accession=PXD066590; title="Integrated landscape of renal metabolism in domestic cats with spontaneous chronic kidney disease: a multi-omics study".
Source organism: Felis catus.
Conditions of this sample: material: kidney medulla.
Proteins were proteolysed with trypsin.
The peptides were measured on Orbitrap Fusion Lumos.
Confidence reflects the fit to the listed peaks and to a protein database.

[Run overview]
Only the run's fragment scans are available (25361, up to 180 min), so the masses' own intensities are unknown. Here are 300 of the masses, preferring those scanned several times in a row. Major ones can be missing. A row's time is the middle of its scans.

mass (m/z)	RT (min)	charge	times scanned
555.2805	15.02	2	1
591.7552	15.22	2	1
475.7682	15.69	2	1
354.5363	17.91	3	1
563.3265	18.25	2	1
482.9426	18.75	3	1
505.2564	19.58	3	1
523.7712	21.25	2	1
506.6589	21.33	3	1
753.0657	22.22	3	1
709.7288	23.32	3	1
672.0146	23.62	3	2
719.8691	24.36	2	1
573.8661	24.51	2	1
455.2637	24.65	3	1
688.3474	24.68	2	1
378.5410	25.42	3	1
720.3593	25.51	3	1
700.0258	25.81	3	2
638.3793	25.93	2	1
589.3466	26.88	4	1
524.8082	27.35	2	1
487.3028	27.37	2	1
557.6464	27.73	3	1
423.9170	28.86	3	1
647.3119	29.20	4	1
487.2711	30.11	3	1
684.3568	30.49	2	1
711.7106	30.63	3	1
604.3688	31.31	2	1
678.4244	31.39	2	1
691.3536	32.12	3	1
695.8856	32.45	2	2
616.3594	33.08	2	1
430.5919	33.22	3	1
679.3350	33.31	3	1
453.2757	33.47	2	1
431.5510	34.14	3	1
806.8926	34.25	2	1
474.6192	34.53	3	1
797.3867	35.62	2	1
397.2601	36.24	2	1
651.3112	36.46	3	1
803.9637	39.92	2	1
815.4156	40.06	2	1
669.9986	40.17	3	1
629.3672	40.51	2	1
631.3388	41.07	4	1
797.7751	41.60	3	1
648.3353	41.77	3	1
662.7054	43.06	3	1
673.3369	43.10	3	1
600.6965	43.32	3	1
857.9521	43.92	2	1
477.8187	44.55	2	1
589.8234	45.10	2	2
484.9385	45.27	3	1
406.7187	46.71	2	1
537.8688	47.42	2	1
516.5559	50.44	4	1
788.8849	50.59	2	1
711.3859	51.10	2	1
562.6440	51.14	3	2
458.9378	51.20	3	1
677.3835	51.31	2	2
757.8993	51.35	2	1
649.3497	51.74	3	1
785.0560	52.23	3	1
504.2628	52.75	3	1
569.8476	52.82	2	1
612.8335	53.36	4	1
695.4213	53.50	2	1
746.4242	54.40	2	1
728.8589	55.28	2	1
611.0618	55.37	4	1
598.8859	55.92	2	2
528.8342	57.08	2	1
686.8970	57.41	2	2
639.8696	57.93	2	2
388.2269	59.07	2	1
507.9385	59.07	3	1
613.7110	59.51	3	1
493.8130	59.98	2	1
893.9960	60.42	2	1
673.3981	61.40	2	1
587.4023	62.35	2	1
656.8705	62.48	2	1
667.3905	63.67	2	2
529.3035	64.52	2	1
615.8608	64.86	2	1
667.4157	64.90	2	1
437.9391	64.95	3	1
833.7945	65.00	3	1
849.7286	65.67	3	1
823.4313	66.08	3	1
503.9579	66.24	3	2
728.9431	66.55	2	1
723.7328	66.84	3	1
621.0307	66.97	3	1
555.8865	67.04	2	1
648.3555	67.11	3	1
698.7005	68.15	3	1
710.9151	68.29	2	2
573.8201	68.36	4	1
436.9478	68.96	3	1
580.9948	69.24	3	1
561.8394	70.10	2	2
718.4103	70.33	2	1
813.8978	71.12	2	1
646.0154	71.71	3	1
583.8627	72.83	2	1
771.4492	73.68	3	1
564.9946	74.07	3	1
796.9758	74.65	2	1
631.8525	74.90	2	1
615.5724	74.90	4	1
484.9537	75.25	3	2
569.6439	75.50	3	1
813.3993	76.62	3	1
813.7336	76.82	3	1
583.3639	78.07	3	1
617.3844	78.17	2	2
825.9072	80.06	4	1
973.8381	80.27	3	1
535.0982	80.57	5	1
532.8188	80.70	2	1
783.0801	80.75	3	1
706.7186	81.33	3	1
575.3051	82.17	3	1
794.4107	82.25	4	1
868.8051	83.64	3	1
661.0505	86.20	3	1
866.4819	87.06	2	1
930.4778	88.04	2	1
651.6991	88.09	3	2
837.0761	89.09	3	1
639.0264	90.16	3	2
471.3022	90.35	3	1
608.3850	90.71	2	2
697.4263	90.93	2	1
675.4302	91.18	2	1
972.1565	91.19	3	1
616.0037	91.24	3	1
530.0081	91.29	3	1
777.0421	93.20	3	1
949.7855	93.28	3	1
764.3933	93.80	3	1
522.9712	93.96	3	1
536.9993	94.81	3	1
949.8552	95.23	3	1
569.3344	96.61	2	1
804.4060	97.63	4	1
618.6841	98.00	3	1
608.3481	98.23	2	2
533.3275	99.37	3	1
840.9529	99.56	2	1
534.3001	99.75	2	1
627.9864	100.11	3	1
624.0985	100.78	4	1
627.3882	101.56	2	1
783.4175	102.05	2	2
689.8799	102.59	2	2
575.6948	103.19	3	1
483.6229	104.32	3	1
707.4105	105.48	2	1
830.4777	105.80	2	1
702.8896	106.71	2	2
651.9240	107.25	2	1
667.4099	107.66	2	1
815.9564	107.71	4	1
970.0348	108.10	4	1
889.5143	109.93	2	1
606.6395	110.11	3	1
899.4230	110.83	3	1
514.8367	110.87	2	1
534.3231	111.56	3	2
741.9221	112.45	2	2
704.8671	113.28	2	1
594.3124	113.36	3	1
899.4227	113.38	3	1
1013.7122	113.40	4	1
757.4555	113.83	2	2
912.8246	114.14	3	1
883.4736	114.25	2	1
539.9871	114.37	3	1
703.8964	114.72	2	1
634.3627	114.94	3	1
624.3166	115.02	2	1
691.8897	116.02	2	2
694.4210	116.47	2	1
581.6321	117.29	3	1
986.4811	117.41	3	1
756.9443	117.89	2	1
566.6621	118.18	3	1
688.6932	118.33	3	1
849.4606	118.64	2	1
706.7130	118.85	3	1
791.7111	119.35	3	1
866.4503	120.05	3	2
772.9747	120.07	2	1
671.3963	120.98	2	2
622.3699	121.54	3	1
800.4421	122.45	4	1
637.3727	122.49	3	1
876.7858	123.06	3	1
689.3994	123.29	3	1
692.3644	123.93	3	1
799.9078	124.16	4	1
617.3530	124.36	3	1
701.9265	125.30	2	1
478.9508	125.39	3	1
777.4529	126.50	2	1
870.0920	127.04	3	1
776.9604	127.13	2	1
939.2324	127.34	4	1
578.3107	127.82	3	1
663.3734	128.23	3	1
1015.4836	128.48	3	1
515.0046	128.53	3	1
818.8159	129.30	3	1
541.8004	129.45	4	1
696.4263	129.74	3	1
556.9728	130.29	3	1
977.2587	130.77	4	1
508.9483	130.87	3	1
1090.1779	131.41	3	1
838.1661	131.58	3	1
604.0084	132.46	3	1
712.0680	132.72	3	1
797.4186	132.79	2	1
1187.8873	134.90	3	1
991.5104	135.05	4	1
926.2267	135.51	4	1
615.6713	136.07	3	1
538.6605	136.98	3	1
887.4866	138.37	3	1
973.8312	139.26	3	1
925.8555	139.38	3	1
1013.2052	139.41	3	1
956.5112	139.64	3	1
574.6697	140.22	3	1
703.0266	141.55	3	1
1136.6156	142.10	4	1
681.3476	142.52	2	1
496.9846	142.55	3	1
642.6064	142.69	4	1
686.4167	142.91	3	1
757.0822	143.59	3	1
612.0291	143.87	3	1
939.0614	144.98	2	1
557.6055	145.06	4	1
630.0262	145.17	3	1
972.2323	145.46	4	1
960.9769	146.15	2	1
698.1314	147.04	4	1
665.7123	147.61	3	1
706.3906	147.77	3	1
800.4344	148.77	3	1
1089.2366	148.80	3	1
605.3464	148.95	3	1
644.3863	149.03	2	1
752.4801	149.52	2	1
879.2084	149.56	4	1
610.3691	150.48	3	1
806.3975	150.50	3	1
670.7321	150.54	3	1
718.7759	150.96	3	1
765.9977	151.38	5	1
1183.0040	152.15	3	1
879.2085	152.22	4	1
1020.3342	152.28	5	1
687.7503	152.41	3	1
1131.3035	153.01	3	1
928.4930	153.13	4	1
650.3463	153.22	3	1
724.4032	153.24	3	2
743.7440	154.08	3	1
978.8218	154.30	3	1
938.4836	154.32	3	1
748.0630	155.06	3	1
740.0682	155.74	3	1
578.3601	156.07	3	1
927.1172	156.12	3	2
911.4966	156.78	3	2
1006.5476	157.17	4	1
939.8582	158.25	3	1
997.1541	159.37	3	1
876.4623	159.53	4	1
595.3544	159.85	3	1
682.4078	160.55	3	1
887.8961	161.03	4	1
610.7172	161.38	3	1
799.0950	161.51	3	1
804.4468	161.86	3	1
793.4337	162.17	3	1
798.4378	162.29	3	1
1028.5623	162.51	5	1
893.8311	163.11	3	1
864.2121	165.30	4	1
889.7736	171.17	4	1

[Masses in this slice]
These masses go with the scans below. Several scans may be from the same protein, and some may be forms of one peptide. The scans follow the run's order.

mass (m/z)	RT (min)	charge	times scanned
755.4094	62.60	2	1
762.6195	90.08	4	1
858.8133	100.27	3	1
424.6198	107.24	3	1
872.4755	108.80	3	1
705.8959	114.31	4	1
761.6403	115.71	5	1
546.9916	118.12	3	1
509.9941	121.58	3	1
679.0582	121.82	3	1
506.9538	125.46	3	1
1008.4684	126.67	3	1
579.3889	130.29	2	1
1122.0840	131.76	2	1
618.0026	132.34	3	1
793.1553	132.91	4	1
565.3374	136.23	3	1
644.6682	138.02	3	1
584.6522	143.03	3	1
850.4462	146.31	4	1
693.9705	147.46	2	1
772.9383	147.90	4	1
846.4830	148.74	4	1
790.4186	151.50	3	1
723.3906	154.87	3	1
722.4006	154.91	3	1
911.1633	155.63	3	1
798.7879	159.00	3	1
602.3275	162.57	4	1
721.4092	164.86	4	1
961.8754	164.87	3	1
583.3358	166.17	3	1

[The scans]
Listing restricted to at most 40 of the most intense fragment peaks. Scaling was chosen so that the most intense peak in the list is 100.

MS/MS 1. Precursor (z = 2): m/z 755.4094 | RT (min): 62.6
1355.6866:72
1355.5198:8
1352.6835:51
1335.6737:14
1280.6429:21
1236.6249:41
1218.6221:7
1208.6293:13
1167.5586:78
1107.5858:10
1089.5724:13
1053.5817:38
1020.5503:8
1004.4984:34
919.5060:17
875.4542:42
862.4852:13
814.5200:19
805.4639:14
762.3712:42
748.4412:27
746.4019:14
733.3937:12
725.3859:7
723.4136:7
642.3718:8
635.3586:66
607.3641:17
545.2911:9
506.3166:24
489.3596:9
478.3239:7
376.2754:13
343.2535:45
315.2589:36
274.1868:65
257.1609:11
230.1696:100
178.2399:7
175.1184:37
Peak assignments:
175.12,y1 +R
274.19,y2 +V
762.37,y8
875.45,y9 +I
1004.50,y10 +E
1167.56,y11 +Y
343.25,b1 +[TMT6plex]-L
506.32,b2 +Y
635.36,b3 +E
748.44,b4 +I
805.46,b5 +G
862.49,b6 +G
919.51,b7 +G
1020.55,b8 +T
1107.59,b9 +S
1236.62,b10 +E
257.16,y2-NH3
1089.57,b9-H2O
1218.62,b10-H2O
315.26,a1
478.32,a2
607.36,a3
1208.63,a10
746.40,prec-H2O 2+
230.17,tag ion
Leading candidate: [TMT6plex]-LYEIGGGTSEVR 99%

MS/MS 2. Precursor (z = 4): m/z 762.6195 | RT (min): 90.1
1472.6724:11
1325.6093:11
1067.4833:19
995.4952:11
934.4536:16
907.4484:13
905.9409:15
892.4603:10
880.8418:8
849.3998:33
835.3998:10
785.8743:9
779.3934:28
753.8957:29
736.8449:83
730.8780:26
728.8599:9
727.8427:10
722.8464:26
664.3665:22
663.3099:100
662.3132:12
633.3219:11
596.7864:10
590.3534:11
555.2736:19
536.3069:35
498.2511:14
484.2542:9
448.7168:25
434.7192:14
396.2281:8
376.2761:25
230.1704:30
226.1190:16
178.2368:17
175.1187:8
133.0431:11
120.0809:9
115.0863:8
Peak assignments:
376.28,y1 +K[TMT6plex]
536.31,y2 +C[Carbamidomethyl]
664.37,y3 +Q
779.39,y4 +D
907.45,y5 +Q
1067.48,y6 +C[Carbamidomethyl]
662.31,b4
448.72,b6 2+ +PH
995.50,b7 +V
498.25,b7 2+
555.27,b8 2+ +N
1325.61,b10 +TD
663.31,b10 2+
1472.67,b11 +F
736.84,b11 2+
849.40,b13 2+ +PQ
905.94,b14 2+ +L
934.45,b15 2+ +G
596.79,b9-H2O 2+
727.84,b11-H2O 2+
226.12,int PQ
396.23,int PQLG
120.08,immonium F
133.04,immonium C(cam)
230.17,tag ion
Leading candidate: [TMT6plex]-QGSC[Carbamidomethyl]PHVNTDFPQLGLC[Carbamidomethyl]QDQC[Carbamidomethyl]K[TMT6plex] 98%

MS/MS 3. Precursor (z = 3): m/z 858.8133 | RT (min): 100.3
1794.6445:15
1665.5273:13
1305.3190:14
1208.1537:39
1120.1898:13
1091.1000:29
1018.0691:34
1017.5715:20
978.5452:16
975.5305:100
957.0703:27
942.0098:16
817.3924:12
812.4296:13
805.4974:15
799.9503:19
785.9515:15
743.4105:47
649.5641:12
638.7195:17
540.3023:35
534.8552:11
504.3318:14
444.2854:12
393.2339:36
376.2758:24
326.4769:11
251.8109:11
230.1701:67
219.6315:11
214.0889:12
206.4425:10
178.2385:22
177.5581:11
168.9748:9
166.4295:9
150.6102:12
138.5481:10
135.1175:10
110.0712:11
Peak assignments:
376.28,y1 +K[TMT6plex]
504.33,y2 +Q
975.53,y7
1017.57,y14 2+
1091.10,y15 2+ +F
393.23,b1 +[TMT6plex]-Y
540.30,b2 +F
743.41,b8 2+
799.95,b9 2+ +I
230.17,tag ion
1018.07,y14 2+ M+1
Leading candidate: [TMT6plex]-YFPQYAEK[TMT6plex]IPGESTQK[TMT6plex] with an M+1 precursor 90%

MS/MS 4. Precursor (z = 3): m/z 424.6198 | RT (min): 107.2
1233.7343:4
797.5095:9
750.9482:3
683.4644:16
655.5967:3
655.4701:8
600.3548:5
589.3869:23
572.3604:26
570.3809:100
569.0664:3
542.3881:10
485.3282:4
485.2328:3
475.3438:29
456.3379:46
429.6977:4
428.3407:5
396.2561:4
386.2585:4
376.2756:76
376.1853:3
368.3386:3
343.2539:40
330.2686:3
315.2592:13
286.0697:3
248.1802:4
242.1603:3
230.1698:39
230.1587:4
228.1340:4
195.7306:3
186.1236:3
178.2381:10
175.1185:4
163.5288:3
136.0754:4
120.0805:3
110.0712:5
Peak assignments:
376.28,y1 +K[TMT6plex]
475.34,y2 +V
589.39,y3 +N
343.25,b1 +[TMT6plex]-I
456.34,b2 +L
570.38,b3 +N
683.46,b4 +I
797.51,b5 +N
572.36,y3-NH3
315.26,a1
428.34,a2
542.39,a3
655.47,a4
228.13,int LN
230.17,tag ion
Leading candidate: [TMT6plex]-ILNINVK[TMT6plex] 98%

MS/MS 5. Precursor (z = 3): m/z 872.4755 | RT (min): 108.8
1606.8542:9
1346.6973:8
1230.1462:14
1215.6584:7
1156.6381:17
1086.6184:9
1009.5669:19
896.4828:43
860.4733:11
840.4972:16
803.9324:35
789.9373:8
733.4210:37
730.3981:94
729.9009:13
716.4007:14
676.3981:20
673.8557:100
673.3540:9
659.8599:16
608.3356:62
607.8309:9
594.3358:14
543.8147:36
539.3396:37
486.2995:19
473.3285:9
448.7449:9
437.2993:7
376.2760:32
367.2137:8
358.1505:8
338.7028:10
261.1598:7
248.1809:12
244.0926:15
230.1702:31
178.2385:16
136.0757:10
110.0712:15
Peak assignments:
376.28,y1 +K[TMT6plex]
539.34,y2 +Y
676.40,y3 +H
338.70,y3 2+
733.42,y4 +G
367.21,y4 2+
896.48,y5 +Y
448.74,y5 2+
1009.57,y6 +I
1156.64,y7 +F
486.30,b5 2+
1086.62,b6 +D
543.81,b6 2+
1215.66,b7 +E
608.34,b7 2+
1346.70,b8 +M
673.86,b8 2+
730.40,b9 2+ +L
1606.85,b10 +F
803.93,b10 2+
860.47,b11 2+ +I
261.16,int LF
358.15,int YGH
110.07,immonium H
136.08,immonium Y
230.17,tag ion
Leading candidate: [TMT6plex]-TK[TMT6plex]PADDEMLFIYGHYK[TMT6plex] 99%

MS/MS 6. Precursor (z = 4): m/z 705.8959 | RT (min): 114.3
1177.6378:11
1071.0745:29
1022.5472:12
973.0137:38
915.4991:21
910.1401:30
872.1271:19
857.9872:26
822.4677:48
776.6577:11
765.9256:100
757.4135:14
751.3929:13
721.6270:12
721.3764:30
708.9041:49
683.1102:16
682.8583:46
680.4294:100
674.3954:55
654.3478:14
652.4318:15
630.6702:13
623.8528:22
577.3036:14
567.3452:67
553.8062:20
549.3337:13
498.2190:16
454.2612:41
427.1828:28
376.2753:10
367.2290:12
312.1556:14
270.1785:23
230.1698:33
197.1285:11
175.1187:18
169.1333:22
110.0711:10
Peak assignments:
175.12,y1 +R
623.85,y8 2+
708.90,y10 2+ +GL
765.93,y11 2+ +N
822.47,y12 2+ +I
857.99,y13 2+ +A
915.50,y14 2+ +D
973.01,y15 2+ +D
1022.55,y16 2+ +V
1071.07,y17 2+ +P
367.23,b1 +[TMT6plex]-H
454.26,b2 +S
567.35,b3 +L
680.43,b4 +L
553.81,b8 2+
1177.64,b9 +A
757.41,y11-NH3 2+
549.33,b3-H2O
652.43,a4
169.13,int PV-CO
197.13,int PV
312.16,int PVD
427.18,int PVDD
498.22,int PVDDA
110.07,immonium H
230.17,tag ion
Leading candidate: [TMT6plex]-HSLLPVDDAINGLSEEQK[TMT6plex]QLR 99%

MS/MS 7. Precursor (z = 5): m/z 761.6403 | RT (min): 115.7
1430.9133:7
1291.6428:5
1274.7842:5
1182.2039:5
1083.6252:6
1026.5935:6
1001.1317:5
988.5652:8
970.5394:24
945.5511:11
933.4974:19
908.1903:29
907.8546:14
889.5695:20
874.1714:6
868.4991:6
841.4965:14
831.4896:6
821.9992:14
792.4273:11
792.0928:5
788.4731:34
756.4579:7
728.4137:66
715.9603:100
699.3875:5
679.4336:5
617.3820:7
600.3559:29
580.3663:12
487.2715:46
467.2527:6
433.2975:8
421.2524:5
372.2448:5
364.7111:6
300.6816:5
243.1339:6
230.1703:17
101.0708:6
Peak assignments:
433.30,y2 +GK[TMT6plex]
580.37,y3 +F
679.43,y4 +V
889.57,y6 +PL
1430.91,y9 +PSK[TMT6plex]
715.96,y9 2+
822.00,y11 2+ +PD
1182.20,y15 2+
788.47,y15 3+
831.49,y16 3+ +E
874.17,y17 3+ +Q
907.85,y18 3+ +T
945.55,y19 3+ +I
988.57,y20 3+ +E
372.24,b2 +[TMT6plex]-AA
487.27,b3 +D
600.36,b4 +L
728.41,b5 +Q
841.50,b6 +L
970.54,b7 +E
1083.63,b8 +I
792.09,b17 3+
243.13,int LE
699.39,int EK[TMT6plex]PD
933.50,int PHEK[TMT6plex]PD
101.07,immonium Q
230.17,tag ion
792.43,b17 3+ M+1
908.19,y18 3+ M+1
Leading candidate: [TMT6plex]-AADLQLEITQEPHEK[TMT6plex]PDPSK[TMT6plex]PLVFGK[TMT6plex] 99%

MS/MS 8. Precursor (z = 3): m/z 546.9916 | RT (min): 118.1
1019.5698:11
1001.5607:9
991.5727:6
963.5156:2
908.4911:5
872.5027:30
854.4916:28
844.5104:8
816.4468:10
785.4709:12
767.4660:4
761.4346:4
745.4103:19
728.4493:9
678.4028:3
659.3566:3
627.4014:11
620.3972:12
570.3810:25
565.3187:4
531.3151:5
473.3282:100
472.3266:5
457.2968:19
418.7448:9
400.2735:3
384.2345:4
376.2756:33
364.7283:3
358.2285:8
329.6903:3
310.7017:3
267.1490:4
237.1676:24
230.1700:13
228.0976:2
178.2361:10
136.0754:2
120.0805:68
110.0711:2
Peak assignments:
376.28,y1 +K[TMT6plex]
473.33,y2 +P
237.17,y2 2+
620.40,y3 +F
310.70,y3 2+
767.47,y4 +F
384.23,y4 2+
854.49,y5 +S
358.23,b1 +[TMT6plex]-Q
457.30,b2 +V
570.38,b3 +I
627.40,b4 +G
728.45,b5 +T
785.47,b6 +G
872.50,b7 +S
1019.57,b8 +F
418.74,y5-H2O 2+
1001.56,b8-H2O
844.51,a7
991.57,a8
120.08,immonium F
230.17,tag ion
Leading candidate: [TMT6plex]-QVIGTGSFFPK[TMT6plex] 99%

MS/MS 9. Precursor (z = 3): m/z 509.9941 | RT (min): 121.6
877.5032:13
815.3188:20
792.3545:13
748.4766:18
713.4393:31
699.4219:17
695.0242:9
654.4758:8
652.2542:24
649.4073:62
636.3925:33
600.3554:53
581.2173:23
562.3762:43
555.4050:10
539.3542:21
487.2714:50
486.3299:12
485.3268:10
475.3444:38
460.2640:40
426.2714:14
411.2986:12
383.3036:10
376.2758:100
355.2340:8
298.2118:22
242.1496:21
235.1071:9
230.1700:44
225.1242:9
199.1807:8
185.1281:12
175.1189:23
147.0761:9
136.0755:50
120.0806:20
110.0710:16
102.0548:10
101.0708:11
Peak assignments:
376.28,y1 +K[TMT6plex]
475.34,y2 +V
562.38,y3 +S
649.41,y4 +S
748.48,y5 +V
185.13,b2 +LA
298.21,b3 +L
411.30,b4 +I
539.35,b5 +Q
383.30,a4
355.23,int LIQ
426.27,int ALIQ
101.07,immonium Q
230.17,tag ion
Leading candidate: LALIQLQVSSVK[TMT6plex] 99%

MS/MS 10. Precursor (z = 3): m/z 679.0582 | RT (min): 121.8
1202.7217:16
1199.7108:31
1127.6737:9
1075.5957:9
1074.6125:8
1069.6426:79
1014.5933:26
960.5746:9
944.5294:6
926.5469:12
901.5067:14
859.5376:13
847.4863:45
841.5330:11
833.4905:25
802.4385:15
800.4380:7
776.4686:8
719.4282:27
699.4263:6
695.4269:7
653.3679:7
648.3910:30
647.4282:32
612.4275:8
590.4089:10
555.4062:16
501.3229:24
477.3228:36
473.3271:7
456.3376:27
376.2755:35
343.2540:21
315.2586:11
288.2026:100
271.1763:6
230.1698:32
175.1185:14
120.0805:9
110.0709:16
Peak assignments:
376.28,y1 +K[TMT6plex]
477.32,y2 +T
590.41,y3 +I
647.43,y4 +G
776.47,y5 +E
833.49,y6 +G
1075.60,y8 +NQ
501.32,b3 +[TMT6plex]-SAL
648.39,b4 +F
719.43,b5 +A
847.49,b6 +Q
960.57,b7 +L
1074.61,b8 +N
944.53,y7-NH3
473.33,a3
120.08,immonium F
230.17,tag ion
Leading candidate: [TMT6plex]-SALFAQLNQGEGITK[TMT6plex] 99%

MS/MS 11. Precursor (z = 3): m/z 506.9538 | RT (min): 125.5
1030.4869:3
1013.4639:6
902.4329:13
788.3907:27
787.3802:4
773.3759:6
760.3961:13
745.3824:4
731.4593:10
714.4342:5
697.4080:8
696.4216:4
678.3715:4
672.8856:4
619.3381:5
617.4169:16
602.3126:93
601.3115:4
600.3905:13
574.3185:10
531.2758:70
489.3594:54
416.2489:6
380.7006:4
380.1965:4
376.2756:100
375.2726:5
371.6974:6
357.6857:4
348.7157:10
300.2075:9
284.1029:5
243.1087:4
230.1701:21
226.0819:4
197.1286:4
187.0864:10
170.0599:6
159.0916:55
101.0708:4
Peak assignments:
376.28,y1 +K[TMT6plex]
489.36,y2 +L
617.42,y3 +Q
731.46,y4 +N
416.25,b1 +[TMT6plex]-W
531.28,b2 +D
602.31,b3 +A
788.39,b4 +W
902.43,b5 +N
1030.49,b6 +Q
600.39,y3-NH3
714.43,y4-NH3
1013.46,b6-NH3
574.32,a3
760.40,a4
243.11,int NQ
101.07,immonium Q
159.09,immonium W
230.17,tag ion
Leading candidate: [TMT6plex]-WDAWNQLK[TMT6plex] 99%

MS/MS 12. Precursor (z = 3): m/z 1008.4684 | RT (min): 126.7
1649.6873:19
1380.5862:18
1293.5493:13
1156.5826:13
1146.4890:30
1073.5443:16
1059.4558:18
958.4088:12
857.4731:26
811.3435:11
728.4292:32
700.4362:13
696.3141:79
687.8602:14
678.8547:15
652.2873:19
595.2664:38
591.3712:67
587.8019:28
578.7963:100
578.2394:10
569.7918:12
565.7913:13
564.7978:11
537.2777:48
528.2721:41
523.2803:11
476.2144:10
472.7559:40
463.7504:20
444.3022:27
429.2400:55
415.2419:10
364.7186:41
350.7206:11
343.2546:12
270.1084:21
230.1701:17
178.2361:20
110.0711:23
Peak assignments:
595.27,y4
696.31,y5 +T
811.34,y6 +D
958.41,y7 +F
1059.46,y8 +T
1146.49,y9 +S
1293.55,y10 +F
1380.59,y11 +S
1649.69,y14 +PGD
343.25,b1 +[TMT6plex]-I
444.30,b2 +T
591.37,b3 +F
728.43,b4 +H
364.72,b4 2+
857.47,b5 +E
429.24,b5 2+
472.76,b6 2+ +S
1073.54,b7 +E
537.28,b7 2+
587.80,b8 2+ +T
687.86,b10 2+ +LS
578.24,y4-NH3
463.75,b6-H2O 2+
528.27,b7-H2O 2+
1156.58,b8-H2O
578.80,b8-H2O 2+
678.85,b10-H2O 2+
700.44,a4
270.11,int PGD
110.07,immonium H
230.17,tag ion
Leading candidate: [TMT6plex]-ITFHESETLSPGDSFSTFDTPYC[Carbamidomethyl]R 99%

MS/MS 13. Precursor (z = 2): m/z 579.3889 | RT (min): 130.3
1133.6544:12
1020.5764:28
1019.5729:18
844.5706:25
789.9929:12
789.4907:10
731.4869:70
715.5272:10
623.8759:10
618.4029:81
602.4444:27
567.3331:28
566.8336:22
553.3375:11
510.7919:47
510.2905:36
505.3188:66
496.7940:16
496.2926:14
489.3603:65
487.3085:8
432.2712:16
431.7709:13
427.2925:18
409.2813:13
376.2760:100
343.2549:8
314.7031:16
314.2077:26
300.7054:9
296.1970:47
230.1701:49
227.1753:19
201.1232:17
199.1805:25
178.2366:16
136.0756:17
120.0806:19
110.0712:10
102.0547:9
Peak assignments:
376.28,y1 +K[TMT6plex]
505.32,y2 +E
618.40,y3 +L
731.49,y4 +L
844.57,y5 +L
201.12,b2 +LS
314.21,b3 +L
427.29,b4 +L
487.31,y2-H2O
296.20,b3-H2O
409.28,b4-H2O
199.18,int LL-CO
227.18,int LL
102.05,immonium E
230.17,tag ion
Leading candidate: LSLLLLEK[TMT6plex] 99%

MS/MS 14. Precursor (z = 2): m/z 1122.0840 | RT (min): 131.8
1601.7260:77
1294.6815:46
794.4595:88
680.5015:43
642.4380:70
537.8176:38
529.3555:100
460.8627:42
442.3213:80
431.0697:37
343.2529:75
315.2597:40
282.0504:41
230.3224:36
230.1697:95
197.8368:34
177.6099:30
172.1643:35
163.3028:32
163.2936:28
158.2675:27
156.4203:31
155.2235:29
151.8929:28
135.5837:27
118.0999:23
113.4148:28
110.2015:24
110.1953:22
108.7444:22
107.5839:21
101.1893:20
Peak assignments:
794.46,y5
1601.73,y11
343.25,b1 +[TMT6plex]-I
442.32,b2 +V
529.36,b3 +S
642.44,b4 +L
315.26,a1
230.17,tag ion
Leading candidate: [TMT6plex]-IVSLPEC[Carbamidomethyl]FNC[Carbamidomethyl]PYGTK[TMT6plex] 90%

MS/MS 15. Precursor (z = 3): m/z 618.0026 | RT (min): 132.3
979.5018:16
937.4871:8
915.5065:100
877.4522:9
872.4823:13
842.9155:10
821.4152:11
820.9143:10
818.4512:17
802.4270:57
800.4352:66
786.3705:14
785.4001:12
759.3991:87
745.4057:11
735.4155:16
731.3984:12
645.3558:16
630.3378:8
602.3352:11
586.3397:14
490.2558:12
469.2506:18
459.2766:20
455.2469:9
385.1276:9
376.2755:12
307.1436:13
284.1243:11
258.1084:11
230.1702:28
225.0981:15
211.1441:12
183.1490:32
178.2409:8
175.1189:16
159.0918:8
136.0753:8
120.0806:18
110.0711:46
Peak assignments:
175.12,y1 +R
745.41,y5
802.43,y6 +G
915.51,y7 +L
586.34,b3 +[TMT6plex]-IEN
800.44,b5 +VD
937.49,b6 +H
469.25,b6 2+
785.40,y6-NH3
110.07,immonium H
120.08,immonium F
136.08,immonium Y
230.17,tag ion
Leading candidate: [TMT6plex]-IENVDHLGFFIYR 99%

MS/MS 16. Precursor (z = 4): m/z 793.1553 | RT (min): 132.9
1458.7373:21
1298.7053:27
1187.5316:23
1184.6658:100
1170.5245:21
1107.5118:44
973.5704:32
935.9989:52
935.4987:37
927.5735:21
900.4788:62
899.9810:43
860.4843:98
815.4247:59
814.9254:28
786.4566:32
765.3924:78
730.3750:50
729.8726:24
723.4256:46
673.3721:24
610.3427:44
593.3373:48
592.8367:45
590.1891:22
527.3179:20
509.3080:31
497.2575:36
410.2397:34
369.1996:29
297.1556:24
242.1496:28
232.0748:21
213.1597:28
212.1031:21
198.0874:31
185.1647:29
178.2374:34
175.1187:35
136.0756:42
Peak assignments:
175.12,y1 +R
369.20,y3 +GH
497.26,y4 +Q
610.34,y5 +L
723.43,y6 +L
860.48,y7 +H
973.57,y8 +L
1184.67,y10 +PN
592.84,y10 2+
1298.71,y11 +N
1458.74,y12 +C[Carbamidomethyl]
729.87,y12 2+
765.39,y13 2+ +A
814.93,y14 2+ +V
899.98,y16 2+ +GL
935.50,y17 2+ +A
213.16,b2 +LV
527.32,b5 +NTV
1187.53,b12
410.24,b4-H2O
509.31,b5-H2O
185.16,a2
212.10,int NP
232.07,int C[Carbamidomethyl]A
242.15,int LQ
593.34,y10 2+ M+1
900.48,y16 2+ M+1
936.00,y17 2+ M+1
Leading candidate: LVNTVAGC[Carbamidomethyl]ADDALAGLVAC[Carbamidomethyl]NPNLHLLQGHR 99%

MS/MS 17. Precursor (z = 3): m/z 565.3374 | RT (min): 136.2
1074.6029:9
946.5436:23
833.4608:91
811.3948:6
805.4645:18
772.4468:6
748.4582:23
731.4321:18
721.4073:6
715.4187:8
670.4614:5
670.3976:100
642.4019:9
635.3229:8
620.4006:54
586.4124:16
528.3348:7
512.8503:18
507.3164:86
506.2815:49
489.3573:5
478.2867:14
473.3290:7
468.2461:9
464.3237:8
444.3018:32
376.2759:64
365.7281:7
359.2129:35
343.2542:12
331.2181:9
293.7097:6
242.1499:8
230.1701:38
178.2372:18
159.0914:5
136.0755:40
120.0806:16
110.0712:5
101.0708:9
Peak assignments:
376.28,y1 +K[TMT6plex]
507.32,y2 +M
620.40,y3 +L
748.46,y4 +Q
343.25,b1 +[TMT6plex]-L
444.30,b2 +T
670.40,b4 +PE
833.46,b5 +Y
946.54,b6 +L
1074.60,b7 +Q
731.43,y4-NH3
642.40,a4
805.46,a5
242.15,int LQ
101.07,immonium Q
136.08,immonium Y
230.17,tag ion
Leading candidate: [TMT6plex]-LTPEYLQLMK[TMT6plex] 99%

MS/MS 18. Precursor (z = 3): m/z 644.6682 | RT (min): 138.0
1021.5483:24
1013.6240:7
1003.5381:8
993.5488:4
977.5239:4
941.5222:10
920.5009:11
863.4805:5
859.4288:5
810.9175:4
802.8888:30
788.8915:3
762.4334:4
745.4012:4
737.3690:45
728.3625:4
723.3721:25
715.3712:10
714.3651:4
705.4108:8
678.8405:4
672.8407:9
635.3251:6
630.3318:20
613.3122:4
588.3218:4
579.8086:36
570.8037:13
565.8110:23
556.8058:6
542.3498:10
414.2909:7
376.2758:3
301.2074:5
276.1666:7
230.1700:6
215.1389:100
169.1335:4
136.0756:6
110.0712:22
Peak assignments:
215.14,y2 +PV
301.21,b1 +[TMT6plex]-A
414.29,b2 +I
542.35,b3 +Q
705.41,b4 +Y
762.43,b5 +G
863.48,b6 +T
920.50,b7 +G
1021.55,b8 +T
579.81,b9 2+ +H
737.37,b11 2+ +EW
802.89,b12 2+ +M
859.43,b13 2+ +L
745.40,b5-NH3
1003.54,b8-H2O
570.80,b9-H2O 2+
635.33,b10-H2O 2+
728.36,b11-H2O 2+
993.55,a8
110.07,immonium H
136.08,immonium Y
230.17,tag ion
Leading candidate: [TMT6plex]-AIQYGTGTHEWMLPV 99%

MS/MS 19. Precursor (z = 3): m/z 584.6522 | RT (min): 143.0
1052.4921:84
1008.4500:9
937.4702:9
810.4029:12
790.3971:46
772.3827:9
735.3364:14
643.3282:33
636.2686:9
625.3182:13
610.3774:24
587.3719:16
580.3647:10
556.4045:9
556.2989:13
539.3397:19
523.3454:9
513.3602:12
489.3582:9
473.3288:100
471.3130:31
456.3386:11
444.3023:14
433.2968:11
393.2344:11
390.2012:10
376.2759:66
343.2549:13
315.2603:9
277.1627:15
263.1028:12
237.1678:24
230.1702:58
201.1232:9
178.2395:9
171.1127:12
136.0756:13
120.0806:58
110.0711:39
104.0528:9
Peak assignments:
376.28,y1 +K[TMT6plex]
473.33,y2 +P
237.17,y2 2+
587.37,y3 +N
393.23,b1 +[TMT6plex]-Y
556.30,b2 +Y
643.33,b3 +S
790.40,b4 +F
937.47,b5 +F
1052.49,b6 +D
625.32,b3-H2O
772.38,b4-H2O
263.10,int FD
120.08,immonium F
136.08,immonium Y
230.17,tag ion
Leading candidate: [TMT6plex]-YYSFFDLNPK[TMT6plex] 99%

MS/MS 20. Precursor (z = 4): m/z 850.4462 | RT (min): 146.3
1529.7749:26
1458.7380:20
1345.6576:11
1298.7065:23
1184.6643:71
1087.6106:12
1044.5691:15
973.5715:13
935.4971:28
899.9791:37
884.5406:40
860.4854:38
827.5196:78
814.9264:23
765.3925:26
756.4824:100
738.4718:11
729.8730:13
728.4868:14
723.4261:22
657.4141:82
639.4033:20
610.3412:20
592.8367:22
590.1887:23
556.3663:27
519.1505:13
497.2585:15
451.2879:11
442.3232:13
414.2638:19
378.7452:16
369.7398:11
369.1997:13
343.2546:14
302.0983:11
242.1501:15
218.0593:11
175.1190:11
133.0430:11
Relative to scan 16, the neutral mass is about 229.16 Da heavier. Shared peaks include that scan's y10 2+, y11, y12, y12 2+, y13 2+, y14 2+, y16 2+ and y17 2+. Moved by the same mass: scan 16's b2 to 442.32, b5 to 756.48.
Peak assignments:
175.12,y1 +R
369.20,y3 +GH
497.26,y4 +Q
610.34,y5 +L
723.43,y6 +L
860.49,y7 +H
973.57,y8 +L
1087.61,y9 +N
1184.66,y10 +P
592.84,y10 2+
1298.71,y11 +N
1458.74,y12 +C[Carbamidomethyl]
729.87,y12 2+
765.39,y13 2+ +A
814.93,y14 2+ +V
899.98,y16 2+ +GL
935.50,y17 2+ +A
343.25,b1 +[TMT6plex]-L
442.32,b2 +V
556.37,b3 +N
657.41,b4 +T
756.48,b5 +V
827.52,b6 +A
884.54,b7 +G
1044.57,b8 +C[Carbamidomethyl]
1345.66,b11 +ADD
1529.77,b13 +AL
639.40,b4-H2O
738.47,b5-H2O
728.49,a5
218.06,int GC[Carbamidomethyl]
242.15,int LQ
302.10,int ADD
133.04,immonium C(cam)
Leading candidate: [TMT6plex]-LVNTVAGC[Carbamidomethyl]ADDALAGLVAC[Carbamidomethyl]NPNLHLLQGHR 99%

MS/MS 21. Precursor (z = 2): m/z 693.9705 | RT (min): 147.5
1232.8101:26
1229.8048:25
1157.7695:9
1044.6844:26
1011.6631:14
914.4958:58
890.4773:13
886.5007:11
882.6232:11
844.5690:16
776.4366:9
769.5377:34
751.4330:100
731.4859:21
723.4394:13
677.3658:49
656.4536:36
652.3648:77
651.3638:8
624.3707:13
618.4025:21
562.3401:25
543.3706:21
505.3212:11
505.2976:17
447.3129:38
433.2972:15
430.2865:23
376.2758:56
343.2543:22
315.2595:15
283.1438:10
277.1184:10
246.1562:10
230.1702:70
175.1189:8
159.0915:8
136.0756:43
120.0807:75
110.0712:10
Against scan 13, this peptide measures about 229.16 Da heavier. The peaks in common include scan 13's y1, y2, y3, y4 and y5. Moved by the same mass: that scan's b2 to 430.29, b3 to 543.37, b4 to 656.45.
Peak assignments:
376.28,y1 +K[TMT6plex]
505.32,y2 +E
618.40,y3 +L
731.49,y4 +L
844.57,y5 +L
1044.68,y7 +SL
343.25,b1 +[TMT6plex]-L
430.29,b2 +S
543.37,b3 +L
656.45,b4 +L
769.54,b5 +L
882.62,b6 +L
1011.66,b7 +E
315.26,a1
230.17,tag ion
Leading candidate: [TMT6plex]-LSLLLLEK[TMT6plex] 99%

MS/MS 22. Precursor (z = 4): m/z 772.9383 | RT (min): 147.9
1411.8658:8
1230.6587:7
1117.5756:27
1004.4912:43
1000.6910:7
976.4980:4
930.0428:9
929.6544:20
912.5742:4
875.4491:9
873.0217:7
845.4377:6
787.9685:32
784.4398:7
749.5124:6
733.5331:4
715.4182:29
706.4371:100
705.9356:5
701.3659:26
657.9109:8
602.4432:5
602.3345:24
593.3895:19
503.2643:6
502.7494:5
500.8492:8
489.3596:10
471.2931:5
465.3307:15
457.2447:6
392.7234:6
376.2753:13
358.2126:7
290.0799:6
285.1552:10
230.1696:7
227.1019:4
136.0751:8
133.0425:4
Peak assignments:
376.28,y1 +K[TMT6plex]
733.53,y2 +K[TMT6plex]
929.65,y4 +PV
465.33,y4 2+
1000.69,y5 +A
500.85,y5 2+
593.39,y7 2+ +GQ
657.91,y8 2+ +E
1411.87,y9 +P
706.44,y9 2+
471.29,y9 3+
787.97,y10 2+ +Y
873.02,y12 2+ +GL
930.04,y13 2+ +N
503.26,b3 +[TMT6plex]-DGT
602.33,b4 +V
715.42,b5 +L
875.45,b6 +C[Carbamidomethyl]
1004.49,b7 +E
1117.58,b8 +L
1230.66,b9 +I
976.50,a7
227.10,int PE
285.16,int ING
290.08,int C[Carbamidomethyl]E
133.04,immonium C(cam)
136.08,immonium Y
230.17,tag ion
Leading candidate: [TMT6plex]-DGTVLC[Carbamidomethyl]ELINGLYPEGQAPVK[TMT6plex]K[TMT6plex] 99%

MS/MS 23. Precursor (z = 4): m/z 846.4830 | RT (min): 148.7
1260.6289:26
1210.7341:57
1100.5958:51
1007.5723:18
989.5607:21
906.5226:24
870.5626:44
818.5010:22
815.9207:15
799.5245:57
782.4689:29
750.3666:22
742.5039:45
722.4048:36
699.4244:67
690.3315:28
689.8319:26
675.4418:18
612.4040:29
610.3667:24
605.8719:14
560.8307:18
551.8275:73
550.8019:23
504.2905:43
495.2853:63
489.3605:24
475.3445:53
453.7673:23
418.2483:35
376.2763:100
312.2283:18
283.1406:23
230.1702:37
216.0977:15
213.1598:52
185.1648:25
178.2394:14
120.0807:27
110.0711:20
Peak assignments:
376.28,y1 +K[TMT6plex]
475.34,y2 +V
742.50,y5 +PGL
799.52,y6 +G
870.56,y7 +A
1210.73,y11
605.87,y11 2+
722.40,b6
906.52,b8 +IA
1007.57,b9 +T
989.56,b9-H2O
216.10,int GGT
283.14,int PGQ
230.17,tag ion
Leading candidate: [TMT6plex]-GPPPSGIATLVSGIAGGGTPGQAPGSVAGPGLVK[TMT6plex] 90%

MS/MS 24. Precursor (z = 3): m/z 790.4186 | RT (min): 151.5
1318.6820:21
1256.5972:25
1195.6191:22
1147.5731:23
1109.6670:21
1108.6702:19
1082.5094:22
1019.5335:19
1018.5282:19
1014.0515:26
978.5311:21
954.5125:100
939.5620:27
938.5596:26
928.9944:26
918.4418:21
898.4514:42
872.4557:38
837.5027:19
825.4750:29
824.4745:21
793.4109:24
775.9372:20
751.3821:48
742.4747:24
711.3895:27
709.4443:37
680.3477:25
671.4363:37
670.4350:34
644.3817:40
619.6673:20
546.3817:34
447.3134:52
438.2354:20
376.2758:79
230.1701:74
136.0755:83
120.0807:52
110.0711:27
Peak assignments:
376.28,y1 +K[TMT6plex]
447.31,y2 +A
546.38,y3 +V
709.44,y4 +Y
837.50,y5 +Q
680.35,b4
751.38,b5 +A
898.45,b6 +F
1256.60,b9 +TEQ
120.08,immonium F
136.08,immonium Y
230.17,tag ion
Leading candidate: [TMT6plex]-FSSEAFTEQLYQYVAK[TMT6plex] 99%

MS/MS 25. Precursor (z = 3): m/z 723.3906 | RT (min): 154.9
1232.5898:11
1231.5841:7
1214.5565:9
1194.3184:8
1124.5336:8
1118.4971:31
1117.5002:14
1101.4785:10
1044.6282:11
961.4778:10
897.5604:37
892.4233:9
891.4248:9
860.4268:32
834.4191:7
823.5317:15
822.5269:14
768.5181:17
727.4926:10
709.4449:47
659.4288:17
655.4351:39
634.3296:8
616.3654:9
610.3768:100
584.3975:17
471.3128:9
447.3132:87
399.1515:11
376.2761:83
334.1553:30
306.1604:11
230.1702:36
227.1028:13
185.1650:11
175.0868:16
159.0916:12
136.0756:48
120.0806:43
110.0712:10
Peak assignments:
634.33,y5
860.43,y7 +PE
961.48,y8 +T
1124.53,y9 +Y
471.31,b3 +[TMT6plex]-AGL
584.40,b4 +L
655.44,b5 +A
768.52,b6 +L
897.56,b7 +E
1044.63,b8 +F
120.08,immonium F
136.08,immonium Y
159.09,immonium W
230.17,tag ion
Leading candidate: [TMT6plex]-AGLLALEFYTPEVSSWR 99%

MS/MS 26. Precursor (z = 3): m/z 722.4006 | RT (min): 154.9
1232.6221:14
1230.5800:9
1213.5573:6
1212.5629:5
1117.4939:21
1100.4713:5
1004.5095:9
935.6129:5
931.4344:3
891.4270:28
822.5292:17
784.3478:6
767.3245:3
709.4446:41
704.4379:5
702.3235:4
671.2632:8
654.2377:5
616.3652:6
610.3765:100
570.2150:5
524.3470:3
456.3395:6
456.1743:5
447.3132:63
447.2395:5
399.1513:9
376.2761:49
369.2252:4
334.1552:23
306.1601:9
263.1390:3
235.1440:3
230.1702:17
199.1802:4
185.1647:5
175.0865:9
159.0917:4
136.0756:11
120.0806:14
Peak assignments:
376.28,y1 +K[TMT6plex]
447.31,y2 +A
610.38,y3 +Y
709.44,y4 +V
822.53,y5 +L
935.61,y6 +L
334.16,b2 +FW
447.24,b3 +I
931.43,b8
1117.49,b10 +AD
1230.58,b11 +I
702.32,b6-NH3
1100.47,b10-NH3
1212.56,b11-H2O
1213.56,b11-NH3
306.16,a2
235.14,int VY-CO
263.14,int VY
399.15,int PDAD
120.08,immonium F
136.08,immonium Y
159.09,immonium W
230.17,tag ion
Leading candidate: FWITNGPDADILLVYAK[TMT6plex] 99%

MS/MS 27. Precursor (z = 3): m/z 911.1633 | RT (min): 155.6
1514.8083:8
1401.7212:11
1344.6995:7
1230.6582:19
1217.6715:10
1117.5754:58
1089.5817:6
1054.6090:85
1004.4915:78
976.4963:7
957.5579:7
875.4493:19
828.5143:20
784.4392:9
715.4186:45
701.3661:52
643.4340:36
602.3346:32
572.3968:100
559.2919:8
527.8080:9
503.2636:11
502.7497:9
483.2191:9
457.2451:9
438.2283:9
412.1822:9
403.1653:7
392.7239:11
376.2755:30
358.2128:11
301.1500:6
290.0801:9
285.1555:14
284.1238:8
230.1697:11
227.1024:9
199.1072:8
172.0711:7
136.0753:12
Against scan 22, the neutral mass is about 357.26 Da lighter. Recurring here: scan 22's b3, b4, b5, b6, b7, b8, b9 and y1. Shifted by that mass, divided by the ion's charge: that scan's y4 to 572.40 (y3 here), y5 to 643.43 (y4 here), y9 to 1054.61 (y8 here), y9 2+ to 527.81 (y8 2+ here).
Peak assignments:
376.28,y1 +K[TMT6plex]
572.40,y3 +PV
643.43,y4 +A
828.51,y6 +GQ
957.56,y7 +E
1054.61,y8 +P
527.81,y8 2+
1217.67,y9 +Y
503.26,b3 +[TMT6plex]-DGT
602.33,b4 +V
715.42,b5 +L
875.45,b6 +C[Carbamidomethyl]
1004.49,b7 +E
1117.58,b8 +L
1230.66,b9 +I
1344.70,b10 +N
1401.72,b11 +G
1514.81,b12 +L
976.50,a7
1089.58,a8
172.07,int NG
199.11,int PE-CO
227.10,int PE
284.12,int PEG
285.16,int ING
290.08,int C[Carbamidomethyl]E
403.17,int LC[Carbamidomethyl]E
412.18,int PEGQ
483.22,int PEGQA
136.08,immonium Y
230.17,tag ion
Leading candidate: [TMT6plex]-DGTVLC[Carbamidomethyl]ELINGLYPEGQAPVK[TMT6plex] 99%

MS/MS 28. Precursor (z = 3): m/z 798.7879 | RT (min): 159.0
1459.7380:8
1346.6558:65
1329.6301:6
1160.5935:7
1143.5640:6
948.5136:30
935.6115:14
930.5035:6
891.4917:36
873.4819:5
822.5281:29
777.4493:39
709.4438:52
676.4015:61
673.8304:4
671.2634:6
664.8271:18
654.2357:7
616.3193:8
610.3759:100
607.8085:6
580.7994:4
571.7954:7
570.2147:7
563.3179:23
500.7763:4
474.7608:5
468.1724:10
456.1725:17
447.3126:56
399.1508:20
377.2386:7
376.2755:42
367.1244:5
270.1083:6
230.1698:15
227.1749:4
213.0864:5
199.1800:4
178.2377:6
Relative to scan 26, the neutral mass is about 229.16 Da heavier. The peaks in common include that scan's y1, y2, y3, y4, y5 and y6. Moved by the same mass: scan 26's b2 to 563.32, b3 to 676.40, b8 to 1160.59, b10 to 1346.66, b11 to 1459.74.
Peak assignments:
376.28,y1 +K[TMT6plex]
447.31,y2 +A
610.38,y3 +Y
709.44,y4 +V
822.53,y5 +L
935.61,y6 +L
377.24,b1 +[TMT6plex]-F
563.32,b2 +W
676.40,b3 +I
777.45,b4 +T
891.49,b5 +N
948.51,b6 +G
1160.59,b8 +PD
1346.66,b10 +AD
1459.74,b11 +I
873.48,b5-H2O
930.50,b6-H2O
1143.56,b8-NH3
1329.63,b10-NH3
199.18,int IL-CO
213.09,int PD
227.17,int IL
270.11,int GPD
399.15,int PDAD
230.17,tag ion
Leading candidate: [TMT6plex]-FWITNGPDADILLVYAK[TMT6plex] 99%

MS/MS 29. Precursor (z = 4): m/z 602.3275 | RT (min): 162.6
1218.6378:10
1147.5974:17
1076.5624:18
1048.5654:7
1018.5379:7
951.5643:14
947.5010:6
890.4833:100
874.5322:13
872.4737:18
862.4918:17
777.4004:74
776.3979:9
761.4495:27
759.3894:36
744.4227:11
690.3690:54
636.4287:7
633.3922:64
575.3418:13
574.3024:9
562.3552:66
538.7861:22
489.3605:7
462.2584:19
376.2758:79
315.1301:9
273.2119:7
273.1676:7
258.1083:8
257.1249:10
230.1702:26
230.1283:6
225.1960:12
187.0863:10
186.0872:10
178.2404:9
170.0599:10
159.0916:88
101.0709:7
Peak assignments:
376.28,y1 +K[TMT6plex]
562.36,y2 +W
633.39,y3 +A
761.45,y4 +Q
874.53,y5 +L
462.26,b2 +[TMT6plex]-TM
575.34,b3 +L
690.37,b4 +D
777.40,b5 +S
890.48,b6 +L
1076.56,b7 +W
1147.60,b8 +A
1218.64,b9 +A
273.17,y2-NH3 2+
744.42,y4-NH3
759.39,b5-H2O
872.47,b6-H2O
862.49,a6
1048.57,a7
186.09,int GQ
257.12,int AGQ
258.11,int QE
315.13,int GQE
101.07,immonium Q
159.09,immonium W
230.17,tag ion
Leading candidate: [TMT6plex]-TMLDSLWAAGQELQAWK[TMT6plex] 99%

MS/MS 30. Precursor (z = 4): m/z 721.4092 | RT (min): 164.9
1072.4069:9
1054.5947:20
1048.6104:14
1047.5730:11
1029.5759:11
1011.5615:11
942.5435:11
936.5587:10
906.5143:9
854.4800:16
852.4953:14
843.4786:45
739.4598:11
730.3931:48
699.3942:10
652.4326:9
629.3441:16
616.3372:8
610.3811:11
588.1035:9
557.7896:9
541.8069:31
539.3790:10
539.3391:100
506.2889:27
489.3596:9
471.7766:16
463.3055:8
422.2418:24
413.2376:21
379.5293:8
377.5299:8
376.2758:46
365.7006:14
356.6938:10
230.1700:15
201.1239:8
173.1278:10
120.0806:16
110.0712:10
Peak assignments:
376.28,y1 +K[TMT6plex]
539.34,y2 +Y
739.46,y4 +SI
854.48,y5 +D
1054.59,y7 +SL
629.34,b4
730.39,b5 +T
843.48,b6 +I
942.54,b7 +V
1029.58,b8 +S
1011.56,b8-H2O
173.13,int LS-CO
201.12,int LS
230.17,tag ion
Leading candidate: [TMT6plex]-AQAETIVSALTTLSNVSLDSIYK[TMT6plex] 99%

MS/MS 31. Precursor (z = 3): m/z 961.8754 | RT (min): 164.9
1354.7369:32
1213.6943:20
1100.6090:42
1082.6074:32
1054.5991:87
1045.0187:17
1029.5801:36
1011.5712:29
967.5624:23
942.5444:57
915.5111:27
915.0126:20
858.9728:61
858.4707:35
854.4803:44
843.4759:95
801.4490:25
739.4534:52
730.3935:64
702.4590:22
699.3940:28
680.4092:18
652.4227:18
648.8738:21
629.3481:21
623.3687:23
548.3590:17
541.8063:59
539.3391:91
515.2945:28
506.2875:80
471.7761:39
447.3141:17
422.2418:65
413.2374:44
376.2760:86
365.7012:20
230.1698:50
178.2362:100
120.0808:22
Peak assignments:
376.28,y1 +K[TMT6plex]
539.34,y2 +Y
652.42,y3 +I
739.45,y4 +S
854.48,y5 +D
967.56,y6 +L
1054.60,y7 +S
1354.74,y10 +SNV
629.35,b4
730.39,b5 +T
843.48,b6 +I
942.54,b7 +V
1029.58,b8 +S
1100.61,b9 +A
1213.69,b10 +L
1011.57,b8-H2O
1082.61,b9-H2O
230.17,tag ion
Leading candidate: [TMT6plex]-AQAETIVSALTTLSNVSLDSIYK[TMT6plex] with an M+1 precursor 99%

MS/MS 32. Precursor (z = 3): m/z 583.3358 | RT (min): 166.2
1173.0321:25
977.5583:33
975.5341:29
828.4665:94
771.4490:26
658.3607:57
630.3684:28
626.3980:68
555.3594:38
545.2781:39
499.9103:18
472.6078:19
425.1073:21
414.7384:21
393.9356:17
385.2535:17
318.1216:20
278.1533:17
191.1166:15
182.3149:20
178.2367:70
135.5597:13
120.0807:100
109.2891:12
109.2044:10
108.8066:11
Peak assignments:
385.25,y3 +IPR
555.36,y5 +GL
626.40,y6 +A
977.56,y9 +GFF
545.28,b3 +[TMT6plex]-EEG
658.36,b4 +I
771.45,b5 +L
828.47,b6 +G
975.53,b7 +F
630.37,a4
120.08,immonium F
Leading candidate: [TMT6plex]-EEGILGFFAGLIPR 99%

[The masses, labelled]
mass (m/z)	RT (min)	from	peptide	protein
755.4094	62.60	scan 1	[TMT6plex]-LYEIGGGTSEVR	IVD
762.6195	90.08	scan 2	[TMT6plex]-QGSC[Carbamidomethyl]PHVNTDFPQLGLC[Carbamidomethyl]QDQC[Carbamidomethyl]K[TMT6plex]	WFDC2
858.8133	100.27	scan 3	[TMT6plex]-YFPQYAEK[TMT6plex]IPGESTQK[TMT6plex] with an M+1 precursor	NIT2
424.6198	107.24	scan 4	[TMT6plex]-ILNINVK[TMT6plex]	Dehydrogenase/reductase SDR family member 4 (A0ABI7ZW35)
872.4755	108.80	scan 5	[TMT6plex]-TK[TMT6plex]PADDEMLFIYGHYK[TMT6plex]	REEP5
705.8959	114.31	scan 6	[TMT6plex]-HSLLPVDDAINGLSEEQK[TMT6plex]QLR	IVD
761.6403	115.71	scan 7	[TMT6plex]-AADLQLEITQEPHEK[TMT6plex]PDPSK[TMT6plex]PLVFGK[TMT6plex]	BCAT2
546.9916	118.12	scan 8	[TMT6plex]-QVIGTGSFFPK[TMT6plex]	FHL1
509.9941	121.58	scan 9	LALIQLQVSSVK[TMT6plex]	NIT2
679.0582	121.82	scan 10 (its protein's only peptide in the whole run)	[TMT6plex]-SALFAQLNQGEGITK[TMT6plex]	CAP2 (rests on one peptide)
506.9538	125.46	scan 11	[TMT6plex]-WDAWNQLK[TMT6plex]	REEP5
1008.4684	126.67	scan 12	[TMT6plex]-ITFHESETLSPGDSFSTFDTPYC[Carbamidomethyl]R	NIT2
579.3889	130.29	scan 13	LSLLLLEK[TMT6plex]	TKFC
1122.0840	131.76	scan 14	[TMT6plex]-IVSLPEC[Carbamidomethyl]FNC[Carbamidomethyl]PYGTK[TMT6plex]	NIT2
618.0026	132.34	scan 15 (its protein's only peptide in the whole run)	[TMT6plex]-IENVDHLGFFIYR	ITM2B (rests on one peptide)
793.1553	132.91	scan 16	LVNTVAGC[Carbamidomethyl]ADDALAGLVAC[Carbamidomethyl]NPNLHLLQGHR	TKFC
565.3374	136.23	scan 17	[TMT6plex]-LTPEYLQLMK[TMT6plex]	ERLIN2
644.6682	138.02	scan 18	[TMT6plex]-AIQYGTGTHEWMLPV	BCAT2
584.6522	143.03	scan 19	[TMT6plex]-YYSFFDLNPK[TMT6plex]	FERMT2
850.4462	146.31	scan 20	[TMT6plex]-LVNTVAGC[Carbamidomethyl]ADDALAGLVAC[Carbamidomethyl]NPNLHLLQGHR	TKFC
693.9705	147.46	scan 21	[TMT6plex]-LSLLLLEK[TMT6plex]	TKFC
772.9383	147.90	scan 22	[TMT6plex]-DGTVLC[Carbamidomethyl]ELINGLYPEGQAPVK[TMT6plex]K[TMT6plex]	TAGLN2
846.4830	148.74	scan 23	[TMT6plex]-GPPPSGIATLVSGIAGGGTPGQAPGSVAGPGLVK[TMT6plex]	DCTN1
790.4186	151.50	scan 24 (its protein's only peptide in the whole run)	[TMT6plex]-FSSEAFTEQLYQYVAK[TMT6plex]	ALG2 (rests on one peptide)
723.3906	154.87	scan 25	[TMT6plex]-AGLLALEFYTPEVSSWR	P3H1
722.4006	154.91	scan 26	FWITNGPDADILLVYAK[TMT6plex]	IVD
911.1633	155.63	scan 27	[TMT6plex]-DGTVLC[Carbamidomethyl]ELINGLYPEGQAPVK[TMT6plex]	TAGLN2
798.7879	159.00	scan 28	[TMT6plex]-FWITNGPDADILLVYAK[TMT6plex]	IVD
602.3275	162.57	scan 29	[TMT6plex]-TMLDSLWAAGQELQAWK[TMT6plex]	TKFC
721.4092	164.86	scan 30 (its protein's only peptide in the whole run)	[TMT6plex]-AQAETIVSALTTLSNVSLDSIYK[TMT6plex]	CCDC90B (rests on one peptide)
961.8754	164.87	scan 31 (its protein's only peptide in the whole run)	[TMT6plex]-AQAETIVSALTTLSNVSLDSIYK[TMT6plex] with an M+1 precursor	CCDC90B (rests on one peptide)
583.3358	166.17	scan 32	[TMT6plex]-EEGILGFFAGLIPR	MTCH2

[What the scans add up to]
- Scans 1, 6, 26 and 28: 3 peptides of Isovaleryl-CoA dehydrogenase, mitochondrial (IVD, A0ABI7Y7Z3). These scans cover residues 36-56, 200-216 and 405-416 of its 429 residues.
- Scans 3, 9, 12 and 14: 4 peptides of Omega-amidase NIT2 (NIT2, A0ABI7X8I0). These scans cover residues 4-15, 36-66 and 122-145 of its 274 residues.
- Scans 5 and 11: 2 peptides of Acyl-CoA-binding protein (REEP5, A0ABI7WN12). These scans cover residues 108-123 and 146-153 of its 177 residues.
- Scans 7 and 18: 2 peptides of Branched-chain-amino-acid aminotransferase (BCAT2, A0ABI8AA92). These scans cover residues 53-78 and 398-412 of its 412 residues.
- Scans 13, 16, 20, 21 and 29: 3 peptides of Triokinase/FMN cyclase (TKFC, A0ABI8ABE6). These scans cover residues 6-35, 435-442 and 494-510 of its 578 residues.
- Scans 22 and 27: 2 peptides of Transgelin (TAGLN2, A0ABI7XMM5). These scans cover residues 126-147 of its 267 residues.